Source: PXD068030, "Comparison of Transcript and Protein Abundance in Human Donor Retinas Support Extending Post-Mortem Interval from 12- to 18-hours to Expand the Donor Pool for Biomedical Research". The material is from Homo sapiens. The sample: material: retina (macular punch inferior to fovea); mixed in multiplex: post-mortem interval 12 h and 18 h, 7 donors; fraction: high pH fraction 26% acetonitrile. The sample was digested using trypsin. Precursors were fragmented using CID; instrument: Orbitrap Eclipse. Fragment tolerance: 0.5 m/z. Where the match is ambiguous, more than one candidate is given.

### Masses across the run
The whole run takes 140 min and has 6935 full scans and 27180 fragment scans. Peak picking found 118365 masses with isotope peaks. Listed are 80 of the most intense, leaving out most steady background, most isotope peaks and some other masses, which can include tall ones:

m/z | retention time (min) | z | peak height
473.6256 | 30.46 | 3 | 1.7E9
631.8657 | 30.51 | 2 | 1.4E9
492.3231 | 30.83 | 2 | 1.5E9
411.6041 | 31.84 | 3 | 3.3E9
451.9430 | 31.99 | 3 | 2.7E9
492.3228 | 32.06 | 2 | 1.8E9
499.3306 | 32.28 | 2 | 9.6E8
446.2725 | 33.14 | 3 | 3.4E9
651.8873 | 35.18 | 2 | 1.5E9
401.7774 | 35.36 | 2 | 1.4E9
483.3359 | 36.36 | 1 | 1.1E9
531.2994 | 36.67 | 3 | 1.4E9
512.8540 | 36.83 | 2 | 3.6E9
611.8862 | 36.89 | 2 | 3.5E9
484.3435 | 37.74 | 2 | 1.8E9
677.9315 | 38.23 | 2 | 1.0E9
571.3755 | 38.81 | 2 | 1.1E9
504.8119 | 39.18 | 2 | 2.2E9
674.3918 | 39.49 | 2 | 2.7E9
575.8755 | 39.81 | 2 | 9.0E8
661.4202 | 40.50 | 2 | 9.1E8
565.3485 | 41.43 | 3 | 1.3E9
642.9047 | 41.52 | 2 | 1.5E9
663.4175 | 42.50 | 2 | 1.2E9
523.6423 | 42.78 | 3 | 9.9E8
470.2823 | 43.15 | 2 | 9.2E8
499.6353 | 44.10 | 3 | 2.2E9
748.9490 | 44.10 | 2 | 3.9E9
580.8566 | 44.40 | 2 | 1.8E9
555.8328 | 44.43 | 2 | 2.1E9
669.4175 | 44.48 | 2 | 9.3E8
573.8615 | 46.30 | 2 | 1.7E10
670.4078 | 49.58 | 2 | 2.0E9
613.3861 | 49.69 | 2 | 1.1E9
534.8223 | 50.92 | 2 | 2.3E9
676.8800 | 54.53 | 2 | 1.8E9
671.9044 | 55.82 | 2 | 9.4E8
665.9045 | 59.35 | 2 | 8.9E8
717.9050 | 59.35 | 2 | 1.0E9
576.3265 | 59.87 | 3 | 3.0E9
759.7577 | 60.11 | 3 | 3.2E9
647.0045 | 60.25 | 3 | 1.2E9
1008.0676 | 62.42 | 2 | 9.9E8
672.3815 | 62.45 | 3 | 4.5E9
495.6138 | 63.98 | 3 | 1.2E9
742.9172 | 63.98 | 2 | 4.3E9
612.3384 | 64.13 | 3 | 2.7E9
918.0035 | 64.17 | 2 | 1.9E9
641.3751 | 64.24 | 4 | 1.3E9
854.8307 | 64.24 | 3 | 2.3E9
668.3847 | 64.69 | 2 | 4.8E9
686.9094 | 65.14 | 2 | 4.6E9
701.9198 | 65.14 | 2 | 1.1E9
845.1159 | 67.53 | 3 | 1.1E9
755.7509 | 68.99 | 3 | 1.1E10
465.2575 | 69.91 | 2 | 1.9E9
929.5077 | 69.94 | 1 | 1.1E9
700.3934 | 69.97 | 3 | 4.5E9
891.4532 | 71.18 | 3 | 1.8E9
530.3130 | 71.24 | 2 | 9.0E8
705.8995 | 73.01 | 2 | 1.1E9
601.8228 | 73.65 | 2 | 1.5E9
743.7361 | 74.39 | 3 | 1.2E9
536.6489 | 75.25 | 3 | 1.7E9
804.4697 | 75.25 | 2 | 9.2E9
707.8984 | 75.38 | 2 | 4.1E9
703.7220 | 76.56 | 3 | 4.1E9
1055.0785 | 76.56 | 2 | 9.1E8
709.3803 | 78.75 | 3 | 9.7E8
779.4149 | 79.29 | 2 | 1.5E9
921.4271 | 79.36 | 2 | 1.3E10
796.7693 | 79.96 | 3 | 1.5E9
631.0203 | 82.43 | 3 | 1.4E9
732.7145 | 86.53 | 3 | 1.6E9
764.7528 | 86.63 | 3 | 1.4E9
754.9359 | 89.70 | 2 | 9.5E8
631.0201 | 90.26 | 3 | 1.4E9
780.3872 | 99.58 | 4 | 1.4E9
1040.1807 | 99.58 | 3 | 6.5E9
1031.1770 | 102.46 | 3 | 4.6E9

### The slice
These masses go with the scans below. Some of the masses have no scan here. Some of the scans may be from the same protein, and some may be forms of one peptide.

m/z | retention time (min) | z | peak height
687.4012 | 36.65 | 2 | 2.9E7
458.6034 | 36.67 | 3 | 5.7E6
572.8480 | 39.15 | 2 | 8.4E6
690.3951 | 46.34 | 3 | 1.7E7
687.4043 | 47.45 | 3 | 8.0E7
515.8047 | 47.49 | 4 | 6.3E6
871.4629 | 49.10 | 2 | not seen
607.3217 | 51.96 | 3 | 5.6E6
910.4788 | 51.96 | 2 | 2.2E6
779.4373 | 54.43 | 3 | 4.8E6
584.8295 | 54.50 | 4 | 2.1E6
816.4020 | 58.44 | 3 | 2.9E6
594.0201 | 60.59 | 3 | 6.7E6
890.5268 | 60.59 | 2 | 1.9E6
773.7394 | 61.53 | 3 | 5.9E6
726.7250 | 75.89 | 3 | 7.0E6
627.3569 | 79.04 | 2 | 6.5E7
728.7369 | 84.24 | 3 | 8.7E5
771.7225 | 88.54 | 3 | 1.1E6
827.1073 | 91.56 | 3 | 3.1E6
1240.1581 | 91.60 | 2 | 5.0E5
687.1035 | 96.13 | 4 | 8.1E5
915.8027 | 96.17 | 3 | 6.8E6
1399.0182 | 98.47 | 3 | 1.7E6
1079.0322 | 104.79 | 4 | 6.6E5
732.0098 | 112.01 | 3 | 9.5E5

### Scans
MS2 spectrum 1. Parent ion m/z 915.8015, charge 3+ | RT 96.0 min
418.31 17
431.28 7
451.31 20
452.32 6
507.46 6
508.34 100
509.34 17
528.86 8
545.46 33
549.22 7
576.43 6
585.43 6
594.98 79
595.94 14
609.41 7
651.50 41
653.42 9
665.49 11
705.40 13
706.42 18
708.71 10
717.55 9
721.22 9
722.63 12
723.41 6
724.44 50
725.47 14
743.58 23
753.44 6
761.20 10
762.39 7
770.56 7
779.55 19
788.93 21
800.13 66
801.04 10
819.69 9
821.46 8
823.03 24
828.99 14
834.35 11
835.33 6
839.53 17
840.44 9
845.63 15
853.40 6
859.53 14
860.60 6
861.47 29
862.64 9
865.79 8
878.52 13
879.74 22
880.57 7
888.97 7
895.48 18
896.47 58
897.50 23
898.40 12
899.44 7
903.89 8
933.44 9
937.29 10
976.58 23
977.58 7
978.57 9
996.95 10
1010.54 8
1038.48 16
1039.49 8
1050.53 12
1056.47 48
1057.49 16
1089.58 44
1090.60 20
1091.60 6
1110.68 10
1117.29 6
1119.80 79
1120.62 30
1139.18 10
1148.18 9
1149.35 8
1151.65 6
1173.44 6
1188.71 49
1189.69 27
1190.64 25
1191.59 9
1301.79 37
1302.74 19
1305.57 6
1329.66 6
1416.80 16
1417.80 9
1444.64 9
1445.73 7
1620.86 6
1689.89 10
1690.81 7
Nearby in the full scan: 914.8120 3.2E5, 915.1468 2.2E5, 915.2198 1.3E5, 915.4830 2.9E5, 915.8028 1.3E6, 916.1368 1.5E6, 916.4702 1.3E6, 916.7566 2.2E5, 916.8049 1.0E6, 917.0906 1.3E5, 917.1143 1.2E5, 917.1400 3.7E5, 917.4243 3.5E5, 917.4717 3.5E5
Sequences that fit:
1. [+304.2071]-ISAEGVDIVLDC[+57.0215]LC[+57.0215]GDN[+0.9840]TGK[+304.2071], 95%
Peak labels: 418.31 (b1) | 431.28 (b6++) | 451.31 (y1) | 452.32 (y1 iso1) | 508.34 (y2) | 509.34 (y2 iso1) | 528.86 (y7++) | 545.46 (b8++) | 576.43 (b3) | 585.43 (y8++) | 594.98 (b9++) | 609.41 (y3) | 651.50 (b10++) | 665.49 (y9++) | 705.40 (b4) | 706.42 (y4-H2O) | 724.44 (y4) | 725.47 (y4 iso1) | 779.55 (y11++) | 788.93 (b12++) | 821.46 (y5-H2O) | 828.99 (y12++) | 839.53 (y5) | 840.44 (y5 iso1) | 845.63 (b13++) | 861.47 (b6) | 862.64 (b6 iso1) | 896.47 (y6) | 897.50 (y6 iso1) | 976.58 (b7) | 977.58 (b7 iso1) | 1038.48 (y7-H2O) | 1056.47 (y7) | 1057.49 (y7 iso1) | 1089.58 (b8) | 1090.60 (b8 iso1) | 1110.68 (b18-H2O++) | 1119.80 (b18++) | 1139.18 (b19-H2O++) | 1148.18 (b19++) | 1151.65 (y8-H2O) | 1188.71 (b9) | 1189.69 (b9 iso1) | 1301.79 (b10) | 1302.74 (b10 iso1) | 1329.66 (y9) | 1416.80 (b11) | 1417.80 (b11 iso1) | 1444.64 (y10) | 1445.73 (y10 iso1) | 1689.89 (b13) | 1690.81 (b13 iso1)

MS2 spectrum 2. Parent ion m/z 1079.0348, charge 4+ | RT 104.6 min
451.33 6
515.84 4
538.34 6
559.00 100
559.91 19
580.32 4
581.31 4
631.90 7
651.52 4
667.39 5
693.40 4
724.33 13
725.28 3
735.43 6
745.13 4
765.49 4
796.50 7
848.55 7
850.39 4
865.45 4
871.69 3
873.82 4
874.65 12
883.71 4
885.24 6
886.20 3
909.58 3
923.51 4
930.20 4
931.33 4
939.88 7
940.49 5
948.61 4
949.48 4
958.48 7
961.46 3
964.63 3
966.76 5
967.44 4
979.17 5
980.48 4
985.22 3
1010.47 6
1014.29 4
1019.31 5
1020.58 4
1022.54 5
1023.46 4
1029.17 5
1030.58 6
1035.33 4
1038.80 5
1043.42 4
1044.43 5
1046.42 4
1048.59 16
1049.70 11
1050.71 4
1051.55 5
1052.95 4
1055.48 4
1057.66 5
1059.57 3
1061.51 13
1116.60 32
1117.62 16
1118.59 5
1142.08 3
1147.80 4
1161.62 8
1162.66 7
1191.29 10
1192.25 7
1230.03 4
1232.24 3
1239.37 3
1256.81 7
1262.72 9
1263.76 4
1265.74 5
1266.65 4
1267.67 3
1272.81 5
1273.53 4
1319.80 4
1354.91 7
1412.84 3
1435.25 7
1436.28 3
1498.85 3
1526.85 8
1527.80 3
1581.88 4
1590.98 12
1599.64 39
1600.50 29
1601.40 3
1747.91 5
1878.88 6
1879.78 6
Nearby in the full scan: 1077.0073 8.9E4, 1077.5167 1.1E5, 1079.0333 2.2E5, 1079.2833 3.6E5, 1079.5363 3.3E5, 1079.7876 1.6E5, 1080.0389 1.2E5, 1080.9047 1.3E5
Sequences that fit:
1. [+304.2071]-DDSIITVLTGN[+0.9840]GDYYSSGNDLTNFTDIPPGGVEEK[+304.2071], 80%
2. [+304.2071]-DDSIITVLTGNGDYYSSGNDLTN[+0.9840]FTDIPPGGVEEK[+304.2071], 5%
3. anything else, 15%
Peak labels under the best match: 451.33 (y1) | 559.00 (y8++) | 580.32 (y2) | 735.43 (b4) | 865.45 (y5) | 949.48 (b6) | 1030.58 (b7-H2O) | 1048.59 (b7) | 1049.70 (b7 iso1) | 1116.60 (y8) | 1117.62 (y8 iso1) | 1161.62 (b8) | 1162.66 (b8 iso1) | 1191.29 (y20++) | 1262.72 (b9) | 1263.76 (b9 iso1) | 1272.81 (y21++) | 1319.80 (b10) | 1599.64 (b27++)

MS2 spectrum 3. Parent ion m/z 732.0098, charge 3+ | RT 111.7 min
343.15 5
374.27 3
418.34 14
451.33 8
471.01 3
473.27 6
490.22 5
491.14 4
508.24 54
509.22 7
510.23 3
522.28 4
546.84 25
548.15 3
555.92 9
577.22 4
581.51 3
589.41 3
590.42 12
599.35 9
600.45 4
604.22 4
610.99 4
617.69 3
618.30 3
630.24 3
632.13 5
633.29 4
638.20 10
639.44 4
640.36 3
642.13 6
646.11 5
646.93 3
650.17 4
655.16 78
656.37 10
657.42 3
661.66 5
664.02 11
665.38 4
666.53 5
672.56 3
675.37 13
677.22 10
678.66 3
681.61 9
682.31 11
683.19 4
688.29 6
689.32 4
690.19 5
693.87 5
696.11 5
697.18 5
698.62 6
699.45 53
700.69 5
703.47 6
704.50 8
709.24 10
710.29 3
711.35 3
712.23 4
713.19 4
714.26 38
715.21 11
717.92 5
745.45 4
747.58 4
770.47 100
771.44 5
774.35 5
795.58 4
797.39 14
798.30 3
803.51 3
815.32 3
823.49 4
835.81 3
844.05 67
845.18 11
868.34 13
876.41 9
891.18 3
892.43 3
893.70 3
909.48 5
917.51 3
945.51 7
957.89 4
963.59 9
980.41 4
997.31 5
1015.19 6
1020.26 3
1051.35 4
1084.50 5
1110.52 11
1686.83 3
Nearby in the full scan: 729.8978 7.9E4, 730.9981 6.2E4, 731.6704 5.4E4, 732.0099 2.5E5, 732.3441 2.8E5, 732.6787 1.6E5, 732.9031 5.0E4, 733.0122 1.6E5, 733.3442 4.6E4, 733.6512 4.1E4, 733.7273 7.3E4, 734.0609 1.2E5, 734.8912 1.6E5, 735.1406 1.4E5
Sequences that fit:
1. [+304.2071]-IPDDMSFSEAAAFPMNF, 99%
Peak labels: 418.34 (b1) | 508.24 (y4) | 509.22 (y4 iso1) | 555.92 (b7++) | 590.42 (b8-H2O++) | 599.35 (b8++) | 638.20 (y5-NH3) | 655.16 (y5) | 664.02 (b9++) | 699.45 (b10++) | 709.24 (y6-NH3) | 710.29 (y6-NH3 iso1) | 745.45 (b4) | 770.47 (b12++) | 797.39 (y7) | 798.30 (y7 iso1) | 844.05 (b13++) | 868.34 (y8) | 876.41 (b5) | 892.43 (b14++) | 945.51 (b6-H2O) | 957.89 (b15++) | 963.59 (b6) | 980.41 (y9-NH3) | 1084.50 (y10) | 1110.52 (b7) | 1686.83 (b13)

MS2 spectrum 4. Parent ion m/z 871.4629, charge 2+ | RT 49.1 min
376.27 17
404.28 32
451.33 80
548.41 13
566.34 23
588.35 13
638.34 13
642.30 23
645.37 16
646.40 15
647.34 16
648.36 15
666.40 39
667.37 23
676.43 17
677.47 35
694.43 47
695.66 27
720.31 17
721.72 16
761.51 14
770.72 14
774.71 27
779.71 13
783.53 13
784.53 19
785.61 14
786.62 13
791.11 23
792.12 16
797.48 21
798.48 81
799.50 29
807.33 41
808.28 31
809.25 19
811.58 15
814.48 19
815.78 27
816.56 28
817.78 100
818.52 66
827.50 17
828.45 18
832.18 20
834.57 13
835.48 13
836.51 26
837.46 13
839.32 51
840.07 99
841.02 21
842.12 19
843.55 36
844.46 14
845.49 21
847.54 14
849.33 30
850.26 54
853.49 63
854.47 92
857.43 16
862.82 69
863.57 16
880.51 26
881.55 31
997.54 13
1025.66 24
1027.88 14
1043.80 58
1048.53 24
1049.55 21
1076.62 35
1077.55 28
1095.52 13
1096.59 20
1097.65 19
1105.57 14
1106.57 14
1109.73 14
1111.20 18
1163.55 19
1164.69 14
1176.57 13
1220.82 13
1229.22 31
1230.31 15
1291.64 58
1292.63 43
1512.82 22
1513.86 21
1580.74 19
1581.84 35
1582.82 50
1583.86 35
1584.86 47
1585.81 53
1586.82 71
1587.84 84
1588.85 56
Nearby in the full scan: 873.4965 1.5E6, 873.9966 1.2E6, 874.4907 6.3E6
Sequences that fit:
1. [+304.2071]-C[+57.0215]NSPVWGADK[+304.2071], 85%
2. anything else, 15%
Peak labels: 451.33 (y1) | 548.41 (y2-H2O) | 566.34 (y2) | 638.34 (a3) | 666.40 (b3) | 676.43 (y4-H2O) | 694.43 (y4) | 845.49 (b5-NH3) | 862.82 (p-H2O++) | 880.51 (y5) | 1048.53 (b6) | 1076.62 (y7) | 1077.55 (y7 iso1) | 1105.57 (b7) | 1163.55 (y8) | 1164.69 (y8 iso1) | 1176.57 (b8) | 1291.64 (b9) | 1292.63 (b9 iso1)

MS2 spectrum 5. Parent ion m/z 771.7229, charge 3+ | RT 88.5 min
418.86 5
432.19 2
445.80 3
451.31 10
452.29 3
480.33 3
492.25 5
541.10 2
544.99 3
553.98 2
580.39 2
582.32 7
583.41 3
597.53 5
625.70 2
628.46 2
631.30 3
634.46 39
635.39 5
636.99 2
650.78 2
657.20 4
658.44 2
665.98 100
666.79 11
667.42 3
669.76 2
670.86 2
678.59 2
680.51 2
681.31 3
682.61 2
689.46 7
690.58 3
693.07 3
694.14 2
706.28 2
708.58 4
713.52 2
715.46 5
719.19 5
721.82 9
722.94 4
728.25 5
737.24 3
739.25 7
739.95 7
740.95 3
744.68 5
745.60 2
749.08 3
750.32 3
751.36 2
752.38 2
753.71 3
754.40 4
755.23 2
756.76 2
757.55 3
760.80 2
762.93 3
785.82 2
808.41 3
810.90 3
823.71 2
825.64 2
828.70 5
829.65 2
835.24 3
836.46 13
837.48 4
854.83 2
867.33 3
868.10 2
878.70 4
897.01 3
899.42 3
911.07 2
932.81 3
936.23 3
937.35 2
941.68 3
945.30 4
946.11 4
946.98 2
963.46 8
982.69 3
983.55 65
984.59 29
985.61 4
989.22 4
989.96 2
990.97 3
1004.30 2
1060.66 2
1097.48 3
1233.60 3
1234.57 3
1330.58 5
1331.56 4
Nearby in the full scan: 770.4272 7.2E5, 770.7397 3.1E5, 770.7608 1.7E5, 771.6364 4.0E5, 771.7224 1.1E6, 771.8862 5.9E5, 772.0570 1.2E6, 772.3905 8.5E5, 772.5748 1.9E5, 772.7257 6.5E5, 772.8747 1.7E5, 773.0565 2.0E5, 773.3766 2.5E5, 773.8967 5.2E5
Sequences that fit: no confident match

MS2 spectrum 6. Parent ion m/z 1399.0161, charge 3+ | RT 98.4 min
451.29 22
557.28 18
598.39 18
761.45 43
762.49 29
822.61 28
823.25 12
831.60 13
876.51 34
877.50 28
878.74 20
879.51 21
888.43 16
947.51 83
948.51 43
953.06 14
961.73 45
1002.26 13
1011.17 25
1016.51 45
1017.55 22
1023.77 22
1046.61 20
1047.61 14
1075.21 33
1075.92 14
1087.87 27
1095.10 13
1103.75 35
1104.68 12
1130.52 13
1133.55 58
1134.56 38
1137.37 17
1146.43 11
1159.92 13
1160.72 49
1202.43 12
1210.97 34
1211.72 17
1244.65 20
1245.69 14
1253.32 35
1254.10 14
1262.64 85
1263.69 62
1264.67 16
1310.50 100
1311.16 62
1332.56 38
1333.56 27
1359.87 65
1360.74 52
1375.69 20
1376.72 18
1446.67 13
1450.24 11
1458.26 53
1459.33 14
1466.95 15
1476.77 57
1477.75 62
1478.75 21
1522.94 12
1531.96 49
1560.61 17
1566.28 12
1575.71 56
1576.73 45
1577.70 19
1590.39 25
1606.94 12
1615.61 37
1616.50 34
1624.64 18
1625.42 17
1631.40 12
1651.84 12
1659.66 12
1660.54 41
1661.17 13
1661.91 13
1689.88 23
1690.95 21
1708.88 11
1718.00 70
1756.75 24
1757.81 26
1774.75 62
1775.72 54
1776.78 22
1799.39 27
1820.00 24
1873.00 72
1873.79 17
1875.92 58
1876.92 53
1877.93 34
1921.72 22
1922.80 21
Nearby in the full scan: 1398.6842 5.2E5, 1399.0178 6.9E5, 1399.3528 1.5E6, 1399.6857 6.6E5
Sequences that fit:
1. [+304.2071]-HDSEQDNSDNNTIFVQGLGEN[+0.9840]VTIESVADYFK[+304.2071], 35%
2. [+304.2071]-HDSEQDNSDNN[+0.9840]TIFVQGLGENVTIESVADYFK[+304.2071], 25%
3. [+304.2071]-HDSEQDNSDN[+0.9840]NTIFVQGLGENVTIESVADYFK[+304.2071], 20%
4. [+304.2071]-HDSEQDN[+0.9840]SDNNTIFVQGLGENVTIESVADYFK[+304.2071], 15%
Localization is not certain.
Peak labels under the best match: 451.29 (y1) | 557.28 (b2) | 598.39 (y2) | 761.45 (y3) | 831.60 (b12++) | 876.51 (y4) | 947.51 (y5) | 948.51 (y5 iso1) | 961.73 (b14++) | 1011.17 (b15++) | 1016.51 (b6) | 1017.55 (b6 iso1) | 1046.61 (y6) | 1047.61 (y6 iso1) | 1075.21 (b16++) | 1103.75 (b17++) | 1130.52 (b7) | 1133.55 (y7) | 1134.56 (y7 iso1) | 1159.92 (b18++) | 1210.97 (y19++) | 1244.65 (y8-H2O or b20-NH3++) | 1253.32 (b20++) | 1262.64 (y8) | 1263.69 (y8 iso1) | 1310.50 (b21++) | 1332.56 (b9) | 1333.56 (b9 iso1) | 1359.87 (b22++) | 1375.69 (y9) | 1376.72 (y9 iso1) | 1446.67 (b10) | 1458.26 (b24-H2O++) | 1476.77 (y10) | 1477.75 (y10 iso1) | 1522.94 (b25-H2O++) | 1531.96 (b25++) | 1560.61 (b11) | 1566.28 (b26-H2O++) | 1575.71 (y11 or b26++) | 1590.39 (y26++) | 1624.64 (b27++) | 1660.54 (b28++) | 1708.88 (b29-H2O++) | 1718.00 (b29++) | 1756.75 (b13-H2O) | 1757.81 (b13-H2O iso1) | 1774.75 (b13) | 1775.72 (b13 iso1) | 1799.39 (b30++) | 1820.00 (y13 or y30++) | 1873.00 (b31++) | 1876.92 (y14) | 1877.93 (y14 iso1) | 1921.72 (b14) | 1922.80 (b14 iso1)

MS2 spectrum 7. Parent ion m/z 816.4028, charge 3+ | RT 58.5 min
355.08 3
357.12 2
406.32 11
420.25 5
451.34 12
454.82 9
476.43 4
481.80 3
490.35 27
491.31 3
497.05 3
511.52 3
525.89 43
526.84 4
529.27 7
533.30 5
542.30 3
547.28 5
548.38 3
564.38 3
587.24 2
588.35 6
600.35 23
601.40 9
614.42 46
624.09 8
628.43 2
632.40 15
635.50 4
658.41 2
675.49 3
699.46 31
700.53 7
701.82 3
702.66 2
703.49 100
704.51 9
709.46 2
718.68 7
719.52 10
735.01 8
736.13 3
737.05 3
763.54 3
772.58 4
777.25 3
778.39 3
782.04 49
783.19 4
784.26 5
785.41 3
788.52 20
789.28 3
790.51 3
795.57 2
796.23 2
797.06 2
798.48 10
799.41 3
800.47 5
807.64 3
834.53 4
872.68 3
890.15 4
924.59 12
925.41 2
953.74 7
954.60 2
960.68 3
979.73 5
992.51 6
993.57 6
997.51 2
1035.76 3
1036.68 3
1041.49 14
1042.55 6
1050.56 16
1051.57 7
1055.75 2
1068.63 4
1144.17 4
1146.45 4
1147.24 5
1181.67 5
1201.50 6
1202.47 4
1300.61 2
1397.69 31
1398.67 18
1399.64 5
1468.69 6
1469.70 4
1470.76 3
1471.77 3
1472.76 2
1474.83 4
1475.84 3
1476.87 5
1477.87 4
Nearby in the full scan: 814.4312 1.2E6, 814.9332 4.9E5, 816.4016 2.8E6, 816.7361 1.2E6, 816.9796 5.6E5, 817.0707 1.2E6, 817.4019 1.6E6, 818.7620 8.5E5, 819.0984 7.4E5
Sequences that fit:
1. [+304.2071]-SHAPNPAAPVC[+57.0215]PC[+57.0215]LEGFYR, 99%
Peak labels: 406.32 (b5++) | 454.82 (b6++) | 490.35 (b7++) | 525.89 (b8++) | 529.27 (b2) | 542.30 (y4) | 600.35 (b3) | 624.09 (b10++) | 699.46 (y11++) | 703.49 (b11++) | 735.01 (y12++) | 784.26 (y6) | 785.41 (y6 iso1) | 924.59 (y16++) | 1041.49 (y8) | 1042.55 (y8 iso1) | 1050.56 (b8) | 1051.57 (b8 iso1) | 1201.50 (y9) | 1202.47 (y9 iso1) | 1300.61 (y10) | 1397.69 (y11) | 1398.67 (y11 iso1) | 1468.69 (y12) | 1469.70 (y12 iso1)

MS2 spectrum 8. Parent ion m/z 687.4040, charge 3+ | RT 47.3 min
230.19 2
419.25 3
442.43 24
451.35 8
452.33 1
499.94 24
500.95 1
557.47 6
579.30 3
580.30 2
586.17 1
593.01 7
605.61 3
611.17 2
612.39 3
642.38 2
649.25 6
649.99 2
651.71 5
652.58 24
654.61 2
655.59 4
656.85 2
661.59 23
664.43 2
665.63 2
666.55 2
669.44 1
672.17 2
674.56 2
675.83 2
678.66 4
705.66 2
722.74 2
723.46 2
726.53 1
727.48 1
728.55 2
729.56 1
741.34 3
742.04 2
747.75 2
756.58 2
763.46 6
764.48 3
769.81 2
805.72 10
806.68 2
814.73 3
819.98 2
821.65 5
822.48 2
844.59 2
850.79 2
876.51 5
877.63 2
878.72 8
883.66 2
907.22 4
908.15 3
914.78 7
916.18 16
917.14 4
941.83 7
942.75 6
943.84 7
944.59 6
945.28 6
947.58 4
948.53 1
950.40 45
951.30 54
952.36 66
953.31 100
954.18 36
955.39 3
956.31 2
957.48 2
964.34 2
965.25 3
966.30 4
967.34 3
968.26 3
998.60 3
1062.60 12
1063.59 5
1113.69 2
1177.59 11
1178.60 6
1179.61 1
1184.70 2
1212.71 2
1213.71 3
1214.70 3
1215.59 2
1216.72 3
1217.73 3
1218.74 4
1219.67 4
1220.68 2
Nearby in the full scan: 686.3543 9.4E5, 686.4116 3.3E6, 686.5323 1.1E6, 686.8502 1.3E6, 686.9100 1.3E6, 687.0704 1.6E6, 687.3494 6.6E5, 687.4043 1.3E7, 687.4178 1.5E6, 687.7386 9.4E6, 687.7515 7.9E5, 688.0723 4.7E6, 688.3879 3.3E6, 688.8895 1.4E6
Sequences that fit:
1. [+304.2071]-NC[+57.0215]LALADDK[+304.2071]K[+304.2071], 99%
Peak labels: 419.25 (b1) | 442.43 (y2++) | 451.35 (y1) | 452.33 (y1 iso1) | 499.94 (y3++) | 579.30 (b2) | 593.01 (y5++) | 763.46 (b4) | 764.48 (b4 iso1) | 805.72 (b9++) | 821.65 (y9++) | 876.51 (b5) | 877.63 (b5 iso1) | 883.66 (y2) | 947.58 (b6) | 948.53 (b6 iso1) | 998.60 (y3) | 1062.60 (b7) | 1063.59 (b7 iso1) | 1113.69 (y4) | 1177.59 (b8) | 1178.60 (b8 iso1) | 1184.70 (y5)

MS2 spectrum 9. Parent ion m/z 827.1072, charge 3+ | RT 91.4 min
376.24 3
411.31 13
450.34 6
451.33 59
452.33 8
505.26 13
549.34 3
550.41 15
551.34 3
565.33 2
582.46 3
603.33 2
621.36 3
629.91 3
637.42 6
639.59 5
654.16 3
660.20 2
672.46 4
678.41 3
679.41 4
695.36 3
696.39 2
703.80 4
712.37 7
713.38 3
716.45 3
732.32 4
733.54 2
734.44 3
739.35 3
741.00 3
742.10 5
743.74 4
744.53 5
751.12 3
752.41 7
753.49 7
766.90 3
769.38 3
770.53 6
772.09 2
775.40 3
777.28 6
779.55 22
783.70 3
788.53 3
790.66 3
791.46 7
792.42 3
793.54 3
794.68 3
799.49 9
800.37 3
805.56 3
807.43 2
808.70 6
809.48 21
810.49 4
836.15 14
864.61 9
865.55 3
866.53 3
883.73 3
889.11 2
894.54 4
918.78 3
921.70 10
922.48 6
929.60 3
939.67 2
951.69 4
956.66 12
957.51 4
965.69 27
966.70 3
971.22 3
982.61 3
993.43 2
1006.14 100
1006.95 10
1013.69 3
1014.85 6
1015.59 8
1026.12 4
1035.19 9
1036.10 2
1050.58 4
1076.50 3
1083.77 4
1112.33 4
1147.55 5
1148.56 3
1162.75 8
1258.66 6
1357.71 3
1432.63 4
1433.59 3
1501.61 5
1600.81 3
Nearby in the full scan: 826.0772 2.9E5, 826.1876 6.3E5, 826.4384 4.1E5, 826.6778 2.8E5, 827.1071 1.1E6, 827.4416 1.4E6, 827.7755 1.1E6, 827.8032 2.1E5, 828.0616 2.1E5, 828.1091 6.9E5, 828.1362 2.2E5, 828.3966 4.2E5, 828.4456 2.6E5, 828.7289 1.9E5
Sequences that fit:
1. TPLVPGFEC[+57.0215]SGIVEALGDSVK[+304.2071], 99%
Peak labels: 411.31 (b4) | 451.33 (y1) | 452.33 (y1 iso1) | 550.41 (y2) | 551.34 (y2 iso1) | 565.33 (b6) | 637.42 (y3) | 712.37 (b7) | 713.38 (b7 iso1) | 734.44 (y4-H2O) | 752.41 (y4) | 779.55 (b15++) | 791.46 (y5-H2O) | 809.48 (y5) | 810.49 (y5 iso1) | 836.15 (b16++) | 864.61 (b17++) | 921.70 (b18++) | 956.66 (b19-H2O++) | 965.69 (b19++) | 1006.14 (b20-H2O++) | 1035.19 (y17++) | 1258.66 (b12) | 1357.71 (b13)

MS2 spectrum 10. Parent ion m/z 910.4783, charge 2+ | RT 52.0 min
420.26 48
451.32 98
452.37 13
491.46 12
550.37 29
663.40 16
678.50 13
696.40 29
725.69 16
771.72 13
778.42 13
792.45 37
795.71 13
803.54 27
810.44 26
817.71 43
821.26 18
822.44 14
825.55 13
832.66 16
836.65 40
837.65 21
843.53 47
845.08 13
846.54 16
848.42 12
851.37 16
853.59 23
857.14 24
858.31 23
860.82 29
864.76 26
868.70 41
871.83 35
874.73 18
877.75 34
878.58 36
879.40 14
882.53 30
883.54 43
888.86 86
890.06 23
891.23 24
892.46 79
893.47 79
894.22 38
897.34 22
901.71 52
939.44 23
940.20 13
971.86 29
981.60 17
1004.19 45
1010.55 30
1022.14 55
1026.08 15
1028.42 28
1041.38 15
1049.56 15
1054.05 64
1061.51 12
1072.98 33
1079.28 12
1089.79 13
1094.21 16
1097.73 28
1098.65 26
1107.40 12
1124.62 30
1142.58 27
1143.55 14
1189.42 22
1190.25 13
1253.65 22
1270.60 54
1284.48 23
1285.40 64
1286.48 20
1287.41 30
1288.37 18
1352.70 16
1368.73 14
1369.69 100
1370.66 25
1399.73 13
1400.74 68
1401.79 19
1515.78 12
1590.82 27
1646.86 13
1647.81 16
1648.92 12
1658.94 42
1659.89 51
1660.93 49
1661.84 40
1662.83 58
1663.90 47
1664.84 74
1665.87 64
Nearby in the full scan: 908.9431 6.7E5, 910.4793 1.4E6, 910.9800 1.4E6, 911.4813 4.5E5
Sequences that fit:
1. [+304.2071]-DFENSMNQVK[+304.2071], 99%
Peak labels: 420.26 (b1) | 451.32 (y1) | 452.37 (y1 iso1) | 550.37 (y2) | 678.50 (y3) | 696.40 (b3) | 792.45 (y4 or b4-H2O) | 810.44 (b4) | 897.34 (b5) | 901.71 (p-H2O++) | 1010.55 (y6) | 1028.42 (b6) | 1124.62 (y7) | 1142.58 (b7) | 1143.55 (b7 iso1) | 1253.65 (y8) | 1270.60 (b8) | 1352.70 (b9-NH3) | 1369.69 (b9) | 1370.66 (b9 iso1) | 1400.74 (y9) | 1401.79 (y9 iso1)

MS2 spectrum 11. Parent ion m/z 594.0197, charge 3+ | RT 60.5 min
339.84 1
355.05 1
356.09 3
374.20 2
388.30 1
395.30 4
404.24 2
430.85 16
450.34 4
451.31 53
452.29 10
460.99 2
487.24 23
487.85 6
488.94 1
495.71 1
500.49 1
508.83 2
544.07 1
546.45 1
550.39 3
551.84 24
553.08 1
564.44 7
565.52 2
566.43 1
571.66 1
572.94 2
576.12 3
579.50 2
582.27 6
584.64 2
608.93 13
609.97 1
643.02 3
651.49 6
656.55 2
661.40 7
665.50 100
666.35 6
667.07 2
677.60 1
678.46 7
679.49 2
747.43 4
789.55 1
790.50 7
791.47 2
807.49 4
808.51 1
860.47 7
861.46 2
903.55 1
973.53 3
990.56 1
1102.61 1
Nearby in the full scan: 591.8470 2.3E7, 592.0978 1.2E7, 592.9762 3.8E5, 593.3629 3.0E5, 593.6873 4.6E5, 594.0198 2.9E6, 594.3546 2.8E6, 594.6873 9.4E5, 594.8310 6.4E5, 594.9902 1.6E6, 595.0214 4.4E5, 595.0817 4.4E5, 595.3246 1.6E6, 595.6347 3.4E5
Sequences that fit:
1. [+304.2071]-GQEQLLENIK[+304.2071], 99%
Peak labels: 430.85 (b5++) | 451.31 (y1) | 452.29 (y1 iso1) | 460.99 (y5++) | 487.24 (b6++) | 551.84 (b7++) | 564.44 (y2) | 565.52 (y2 iso1) | 608.93 (b8++) | 656.55 (b9-H2O++) | 661.40 (y3-NH3) | 665.50 (b9++) | 678.46 (y3) | 679.49 (y3 iso1) | 747.43 (b4) | 790.50 (y4-NH3) | 791.47 (y4-NH3 iso1) | 807.49 (y4) | 808.51 (y4 iso1) | 860.47 (b5) | 861.46 (b5 iso1) | 973.53 (b6) | 1102.61 (b7)

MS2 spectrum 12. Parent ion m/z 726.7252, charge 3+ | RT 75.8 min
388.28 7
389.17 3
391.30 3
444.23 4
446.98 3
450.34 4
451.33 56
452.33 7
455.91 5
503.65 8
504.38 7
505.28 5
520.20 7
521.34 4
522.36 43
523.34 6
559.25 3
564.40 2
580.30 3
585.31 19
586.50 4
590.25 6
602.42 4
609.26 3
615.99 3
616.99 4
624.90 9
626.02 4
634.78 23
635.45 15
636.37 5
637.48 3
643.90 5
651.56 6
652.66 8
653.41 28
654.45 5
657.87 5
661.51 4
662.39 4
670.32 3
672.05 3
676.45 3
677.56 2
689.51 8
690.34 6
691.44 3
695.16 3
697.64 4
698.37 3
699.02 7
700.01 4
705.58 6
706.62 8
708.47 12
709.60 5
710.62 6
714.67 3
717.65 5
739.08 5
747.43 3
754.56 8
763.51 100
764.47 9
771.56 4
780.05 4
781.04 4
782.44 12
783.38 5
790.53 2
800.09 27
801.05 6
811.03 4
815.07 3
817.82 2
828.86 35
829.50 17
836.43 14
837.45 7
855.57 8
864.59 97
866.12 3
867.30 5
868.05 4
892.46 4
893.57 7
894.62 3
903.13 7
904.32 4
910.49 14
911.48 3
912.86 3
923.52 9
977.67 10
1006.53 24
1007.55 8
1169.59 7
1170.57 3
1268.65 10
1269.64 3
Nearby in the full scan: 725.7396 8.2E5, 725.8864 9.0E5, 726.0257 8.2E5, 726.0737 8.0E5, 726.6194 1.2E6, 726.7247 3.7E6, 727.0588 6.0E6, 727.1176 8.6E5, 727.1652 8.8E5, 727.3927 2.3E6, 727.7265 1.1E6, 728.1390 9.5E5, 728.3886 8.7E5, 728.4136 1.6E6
Sequences that fit:
1. [+304.2071]-DSESIGIYVQEMAK[+304.2071], 99%
Peak labels: 451.33 (y1) | 452.33 (y1 iso1) | 503.65 (b7++) | 522.36 (y2) | 523.34 (y2 iso1) | 585.31 (b8++) | 653.41 (y3) | 654.45 (y3 iso1) | 763.51 (b11++) | 782.44 (y4) | 783.38 (y4 iso1) | 828.86 (b12++) | 836.43 (b5 or y12++) | 855.57 (b13-H2O++) | 864.59 (b13++) | 892.46 (y5-H2O) | 910.49 (y5) | 911.48 (y5 iso1) | 1006.53 (b7) | 1007.55 (b7 iso1) | 1169.59 (b8) | 1170.57 (b8 iso1) | 1268.65 (b9) | 1269.64 (b9 iso1)

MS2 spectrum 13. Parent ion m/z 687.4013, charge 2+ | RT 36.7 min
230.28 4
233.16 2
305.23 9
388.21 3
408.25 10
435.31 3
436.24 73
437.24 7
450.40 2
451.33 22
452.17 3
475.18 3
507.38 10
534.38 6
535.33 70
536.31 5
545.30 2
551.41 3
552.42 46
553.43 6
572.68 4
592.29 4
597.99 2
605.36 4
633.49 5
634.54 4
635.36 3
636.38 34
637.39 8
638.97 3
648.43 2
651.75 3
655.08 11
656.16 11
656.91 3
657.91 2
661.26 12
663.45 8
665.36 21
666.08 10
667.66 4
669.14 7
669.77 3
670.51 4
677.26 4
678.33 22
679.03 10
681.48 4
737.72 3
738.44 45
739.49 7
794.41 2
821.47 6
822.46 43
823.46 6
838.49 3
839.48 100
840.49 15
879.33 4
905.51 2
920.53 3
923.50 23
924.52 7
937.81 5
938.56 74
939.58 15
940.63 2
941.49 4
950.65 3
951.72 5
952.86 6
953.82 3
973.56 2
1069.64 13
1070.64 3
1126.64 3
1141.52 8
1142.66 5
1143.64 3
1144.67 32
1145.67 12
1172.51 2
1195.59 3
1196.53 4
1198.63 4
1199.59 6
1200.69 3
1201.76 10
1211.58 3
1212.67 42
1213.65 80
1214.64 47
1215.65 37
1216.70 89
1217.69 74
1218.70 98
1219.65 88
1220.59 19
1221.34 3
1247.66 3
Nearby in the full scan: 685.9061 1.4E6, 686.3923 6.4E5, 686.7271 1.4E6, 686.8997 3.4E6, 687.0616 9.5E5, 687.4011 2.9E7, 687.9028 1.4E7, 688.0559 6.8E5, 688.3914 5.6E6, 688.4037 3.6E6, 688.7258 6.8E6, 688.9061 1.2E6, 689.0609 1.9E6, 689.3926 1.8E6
Sequences that fit:
1. [+304.2071]-MVTGETK[+304.2071], 99%
Peak labels: 408.25 (a1) | 436.24 (b1) | 437.24 (b1 iso1) | 451.33 (y1) | 452.17 (y1 iso1) | 507.38 (a2) | 534.38 (y2-H2O) | 535.33 (b2) | 536.31 (b2 iso1) | 552.42 (y2) | 553.43 (y2 iso1) | 636.38 (b3) | 637.39 (b3 iso1) | 663.45 (y3-H2O) | 665.36 (a4) | 678.33 (p-H2O++) | 681.48 (y3) | 738.44 (y4) | 739.49 (y4 iso1) | 794.41 (a5) | 821.47 (y5-H2O) | 822.46 (b5) | 823.46 (b5 iso1) | 839.48 (y5) | 840.49 (y5 iso1) | 905.51 (b6-H2O) | 920.53 (y6-H2O) | 923.50 (b6) | 924.52 (b6 iso1) | 938.56 (y6) | 939.58 (y6 iso1)

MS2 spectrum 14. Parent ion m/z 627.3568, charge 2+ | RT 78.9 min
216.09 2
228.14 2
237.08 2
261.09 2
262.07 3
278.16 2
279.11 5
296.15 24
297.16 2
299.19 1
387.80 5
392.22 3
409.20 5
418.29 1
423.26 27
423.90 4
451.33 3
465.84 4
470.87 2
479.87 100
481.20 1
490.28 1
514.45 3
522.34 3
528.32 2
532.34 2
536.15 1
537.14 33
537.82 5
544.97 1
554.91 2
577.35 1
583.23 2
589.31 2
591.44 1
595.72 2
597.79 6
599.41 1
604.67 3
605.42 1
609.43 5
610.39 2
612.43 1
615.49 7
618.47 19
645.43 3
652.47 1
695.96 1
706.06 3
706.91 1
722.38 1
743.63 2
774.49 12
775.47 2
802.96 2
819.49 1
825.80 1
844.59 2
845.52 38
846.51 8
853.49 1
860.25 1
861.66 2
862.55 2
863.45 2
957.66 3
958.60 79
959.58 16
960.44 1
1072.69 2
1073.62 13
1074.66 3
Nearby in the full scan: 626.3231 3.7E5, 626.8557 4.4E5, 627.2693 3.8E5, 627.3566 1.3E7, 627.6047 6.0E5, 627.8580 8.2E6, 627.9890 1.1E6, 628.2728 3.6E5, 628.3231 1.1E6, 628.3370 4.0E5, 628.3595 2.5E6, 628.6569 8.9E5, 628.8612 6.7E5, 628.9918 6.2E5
Sequences that fit:
1. [+304.2071]-LNLEAINY, 99%
Peak labels: 279.11 (y2-NH3) | 296.15 (y2) | 392.22 (y3-NH3) | 409.20 (y3) | 514.45 (b2-H2O) | 609.43 (y5) | 610.39 (y5 iso1) | 618.47 (p-H2O++) | 645.43 (b3) | 774.49 (b4) | 775.47 (b4 iso1) | 845.52 (b5) | 846.51 (b5 iso1) | 958.60 (b6) | 959.58 (b6 iso1)

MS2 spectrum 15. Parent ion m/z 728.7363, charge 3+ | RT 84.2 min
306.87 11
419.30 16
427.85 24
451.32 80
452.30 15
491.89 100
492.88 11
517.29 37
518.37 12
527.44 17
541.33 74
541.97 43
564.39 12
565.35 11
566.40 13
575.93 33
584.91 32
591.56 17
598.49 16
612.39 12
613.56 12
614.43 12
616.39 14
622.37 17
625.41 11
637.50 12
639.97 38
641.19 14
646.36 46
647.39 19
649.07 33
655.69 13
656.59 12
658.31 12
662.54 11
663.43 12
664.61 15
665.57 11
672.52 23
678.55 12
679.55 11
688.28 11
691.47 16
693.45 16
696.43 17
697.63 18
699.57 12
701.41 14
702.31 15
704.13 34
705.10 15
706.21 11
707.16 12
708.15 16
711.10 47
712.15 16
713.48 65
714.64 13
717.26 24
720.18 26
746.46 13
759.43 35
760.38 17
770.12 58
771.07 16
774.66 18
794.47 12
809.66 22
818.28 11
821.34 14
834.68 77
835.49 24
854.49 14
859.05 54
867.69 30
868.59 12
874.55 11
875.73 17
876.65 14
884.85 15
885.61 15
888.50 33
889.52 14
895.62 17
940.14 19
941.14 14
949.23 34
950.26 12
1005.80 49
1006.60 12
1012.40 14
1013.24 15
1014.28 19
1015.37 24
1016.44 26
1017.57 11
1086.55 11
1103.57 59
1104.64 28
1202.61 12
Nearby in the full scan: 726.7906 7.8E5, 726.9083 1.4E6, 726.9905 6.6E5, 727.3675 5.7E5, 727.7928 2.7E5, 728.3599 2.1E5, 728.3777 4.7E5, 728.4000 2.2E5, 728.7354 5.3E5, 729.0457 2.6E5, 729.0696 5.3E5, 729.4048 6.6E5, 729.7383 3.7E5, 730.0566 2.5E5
Sequences that fit:
1. [+304.2071]-VHALEQVSQELETQLR, 99%
Peak labels: 306.87 (b3++) | 427.85 (b5++) | 491.89 (b6++) | 517.29 (y4) | 518.37 (y4 iso1) | 541.33 (b2) | 575.93 (b8-H2O++) | 584.91 (b8++) | 612.39 (b3) | 639.97 (b9-H2O++) | 646.36 (y5) | 647.39 (y5 iso1) | 649.07 (b9++) | 713.48 (b10++) | 759.43 (y6) | 760.38 (y6 iso1) | 770.12 (b11++) | 834.68 (b12++) | 854.49 (b5) | 888.50 (y7) | 889.52 (y7 iso1) | 949.23 (b14++) | 1005.80 (b15++) | 1016.44 (y8) | 1017.57 (y8 iso1) | 1103.57 (y9) | 1104.64 (y9 iso1) | 1202.61 (y10)

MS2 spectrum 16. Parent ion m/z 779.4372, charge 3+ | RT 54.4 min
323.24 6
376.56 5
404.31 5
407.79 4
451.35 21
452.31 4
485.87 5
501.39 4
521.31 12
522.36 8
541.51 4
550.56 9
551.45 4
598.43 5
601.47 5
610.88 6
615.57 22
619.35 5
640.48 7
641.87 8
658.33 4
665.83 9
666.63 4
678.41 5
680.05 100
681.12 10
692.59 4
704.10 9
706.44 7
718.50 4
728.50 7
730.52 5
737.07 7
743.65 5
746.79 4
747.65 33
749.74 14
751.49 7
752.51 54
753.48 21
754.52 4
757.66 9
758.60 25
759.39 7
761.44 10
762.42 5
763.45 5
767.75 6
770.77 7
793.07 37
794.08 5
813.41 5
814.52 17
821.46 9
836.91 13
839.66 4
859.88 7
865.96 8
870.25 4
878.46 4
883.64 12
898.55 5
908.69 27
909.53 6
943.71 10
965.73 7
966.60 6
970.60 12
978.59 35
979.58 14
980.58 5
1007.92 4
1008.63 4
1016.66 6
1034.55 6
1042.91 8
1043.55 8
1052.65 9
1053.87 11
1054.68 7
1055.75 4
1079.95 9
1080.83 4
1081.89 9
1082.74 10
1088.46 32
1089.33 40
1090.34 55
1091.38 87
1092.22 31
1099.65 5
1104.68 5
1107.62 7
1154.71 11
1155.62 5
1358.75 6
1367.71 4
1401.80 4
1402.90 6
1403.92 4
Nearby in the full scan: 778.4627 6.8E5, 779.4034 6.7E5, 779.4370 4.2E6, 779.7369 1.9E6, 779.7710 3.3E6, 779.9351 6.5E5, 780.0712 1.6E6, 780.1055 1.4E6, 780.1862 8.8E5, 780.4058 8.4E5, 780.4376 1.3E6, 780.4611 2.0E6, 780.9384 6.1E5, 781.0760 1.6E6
Sequences that fit:
1. [+304.2071]-TDFK[+304.2071]EEPEPGFK[+304.2071], 99%
Peak labels: 451.35 (y1) | 452.31 (y1 iso1) | 521.31 (b2) | 598.43 (y2) | 615.57 (b5++) | 640.48 (a3) | 680.05 (b6++) | 728.50 (b7++) | 752.51 (y4) | 753.48 (y4 iso1) | 793.07 (b8++) | 908.69 (y10++) | 943.71 (b11++) | 978.59 (y6) | 979.58 (y6 iso1) | 1082.74 (b4-H2O) | 1107.62 (y7) | 1358.75 (b6)

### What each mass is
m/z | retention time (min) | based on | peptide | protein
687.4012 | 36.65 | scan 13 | [+304.2071]-MVTGETK[+304.2071] | VAT1L
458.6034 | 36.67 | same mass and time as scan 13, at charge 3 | [+304.2071]-MVTGETK[+304.2071] | VAT1L
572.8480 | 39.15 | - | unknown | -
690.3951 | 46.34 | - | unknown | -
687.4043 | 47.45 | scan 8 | [+304.2071]-NC[+57.0215]LALADDK[+304.2071]K[+304.2071] | MACROH2A1
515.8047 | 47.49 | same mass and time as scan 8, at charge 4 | [+304.2071]-NC[+57.0215]LALADDK[+304.2071]K[+304.2071] | MACROH2A1
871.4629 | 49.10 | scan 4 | [+304.2071]-C[+57.0215]NSPVWGADK[+304.2071] | MACROH2A1
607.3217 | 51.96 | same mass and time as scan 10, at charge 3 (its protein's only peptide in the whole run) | [+304.2071]-DFENSMNQVK[+304.2071] | ECI2 (rests on one peptide)
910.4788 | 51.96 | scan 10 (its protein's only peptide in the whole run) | [+304.2071]-DFENSMNQVK[+304.2071] | ECI2 (rests on one peptide)
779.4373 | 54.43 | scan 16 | [+304.2071]-TDFK[+304.2071]EEPEPGFK[+304.2071] | QARS1
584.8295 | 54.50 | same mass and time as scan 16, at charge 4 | [+304.2071]-TDFK[+304.2071]EEPEPGFK[+304.2071] | QARS1
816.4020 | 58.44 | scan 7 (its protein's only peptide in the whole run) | [+304.2071]-SHAPNPAAPVC[+57.0215]PC[+57.0215]LEGFYR | EPHB6 (rests on one peptide)
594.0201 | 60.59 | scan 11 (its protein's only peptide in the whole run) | [+304.2071]-GQEQLLENIK[+304.2071] | HSF1 (rests on one peptide)
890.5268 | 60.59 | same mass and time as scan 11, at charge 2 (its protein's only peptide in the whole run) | [+304.2071]-GQEQLLENIK[+304.2071] | HSF1 (rests on one peptide)
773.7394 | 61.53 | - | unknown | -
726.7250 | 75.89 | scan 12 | [+304.2071]-DSESIGIYVQEMAK[+304.2071] | MACROH2A1 (or a close relative)
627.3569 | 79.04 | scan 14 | [+304.2071]-LNLEAINY | LGALS1
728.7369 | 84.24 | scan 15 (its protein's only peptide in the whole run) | [+304.2071]-VHALEQVSQELETQLR | BFSP2 (rests on one peptide)
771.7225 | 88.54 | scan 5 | unknown | -
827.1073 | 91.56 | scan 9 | TPLVPGFEC[+57.0215]SGIVEALGDSVK[+304.2071] | VAT1L
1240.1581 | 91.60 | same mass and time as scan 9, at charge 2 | TPLVPGFEC[+57.0215]SGIVEALGDSVK[+304.2071] | VAT1L
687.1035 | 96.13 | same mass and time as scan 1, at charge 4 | [+304.2071]-ISAEGVDIVLDC[+57.0215]LC[+57.0215]GDN[+0.9840]TGK[+304.2071] | VAT1L
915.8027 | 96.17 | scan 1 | [+304.2071]-ISAEGVDIVLDC[+57.0215]LC[+57.0215]GDN[+0.9840]TGK[+304.2071] | VAT1L
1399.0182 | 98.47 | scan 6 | [+304.2071]-HDSEQDNSDNNTIFVQGLGEN[+0.9840]VTIESVADYFK[+304.2071] (site uncertain) | FUS
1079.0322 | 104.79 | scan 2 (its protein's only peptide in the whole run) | [+304.2071]-DDSIITVLTGN[+0.9840]GDYYSSGNDLTNFTDIPPGGVEEK[+304.2071] (uncertain) | ECI2 (rests on one peptide)
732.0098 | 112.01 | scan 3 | [+304.2071]-IPDDMSFSEAAAFPMNF | VAT1L

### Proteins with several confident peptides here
- Scans 1, 3, 9 and 13: 4 peptides of Synaptic vesicle membrane protein VAT-1 homolog-like (VAT1L, Q9HCJ6). These scans cover residues 98-118, 149-165, 242-261 and 280-286 of its 419 residues.
- Scans 2 and 10: 2 peptides of Enoyl-CoA delta isomerase 2 (ECI2, O75521). These scans cover residues 42-51 and 182-216 of its 394 residues.
- Scans 4, 8 and 12: 3 peptides of Core histone macro-H2A.1 (MACROH2A1, O75367). These scans cover residues 273-282, 293-302 and 352-365 of its 369 residues. 1 of the peptides could also come from a close relative.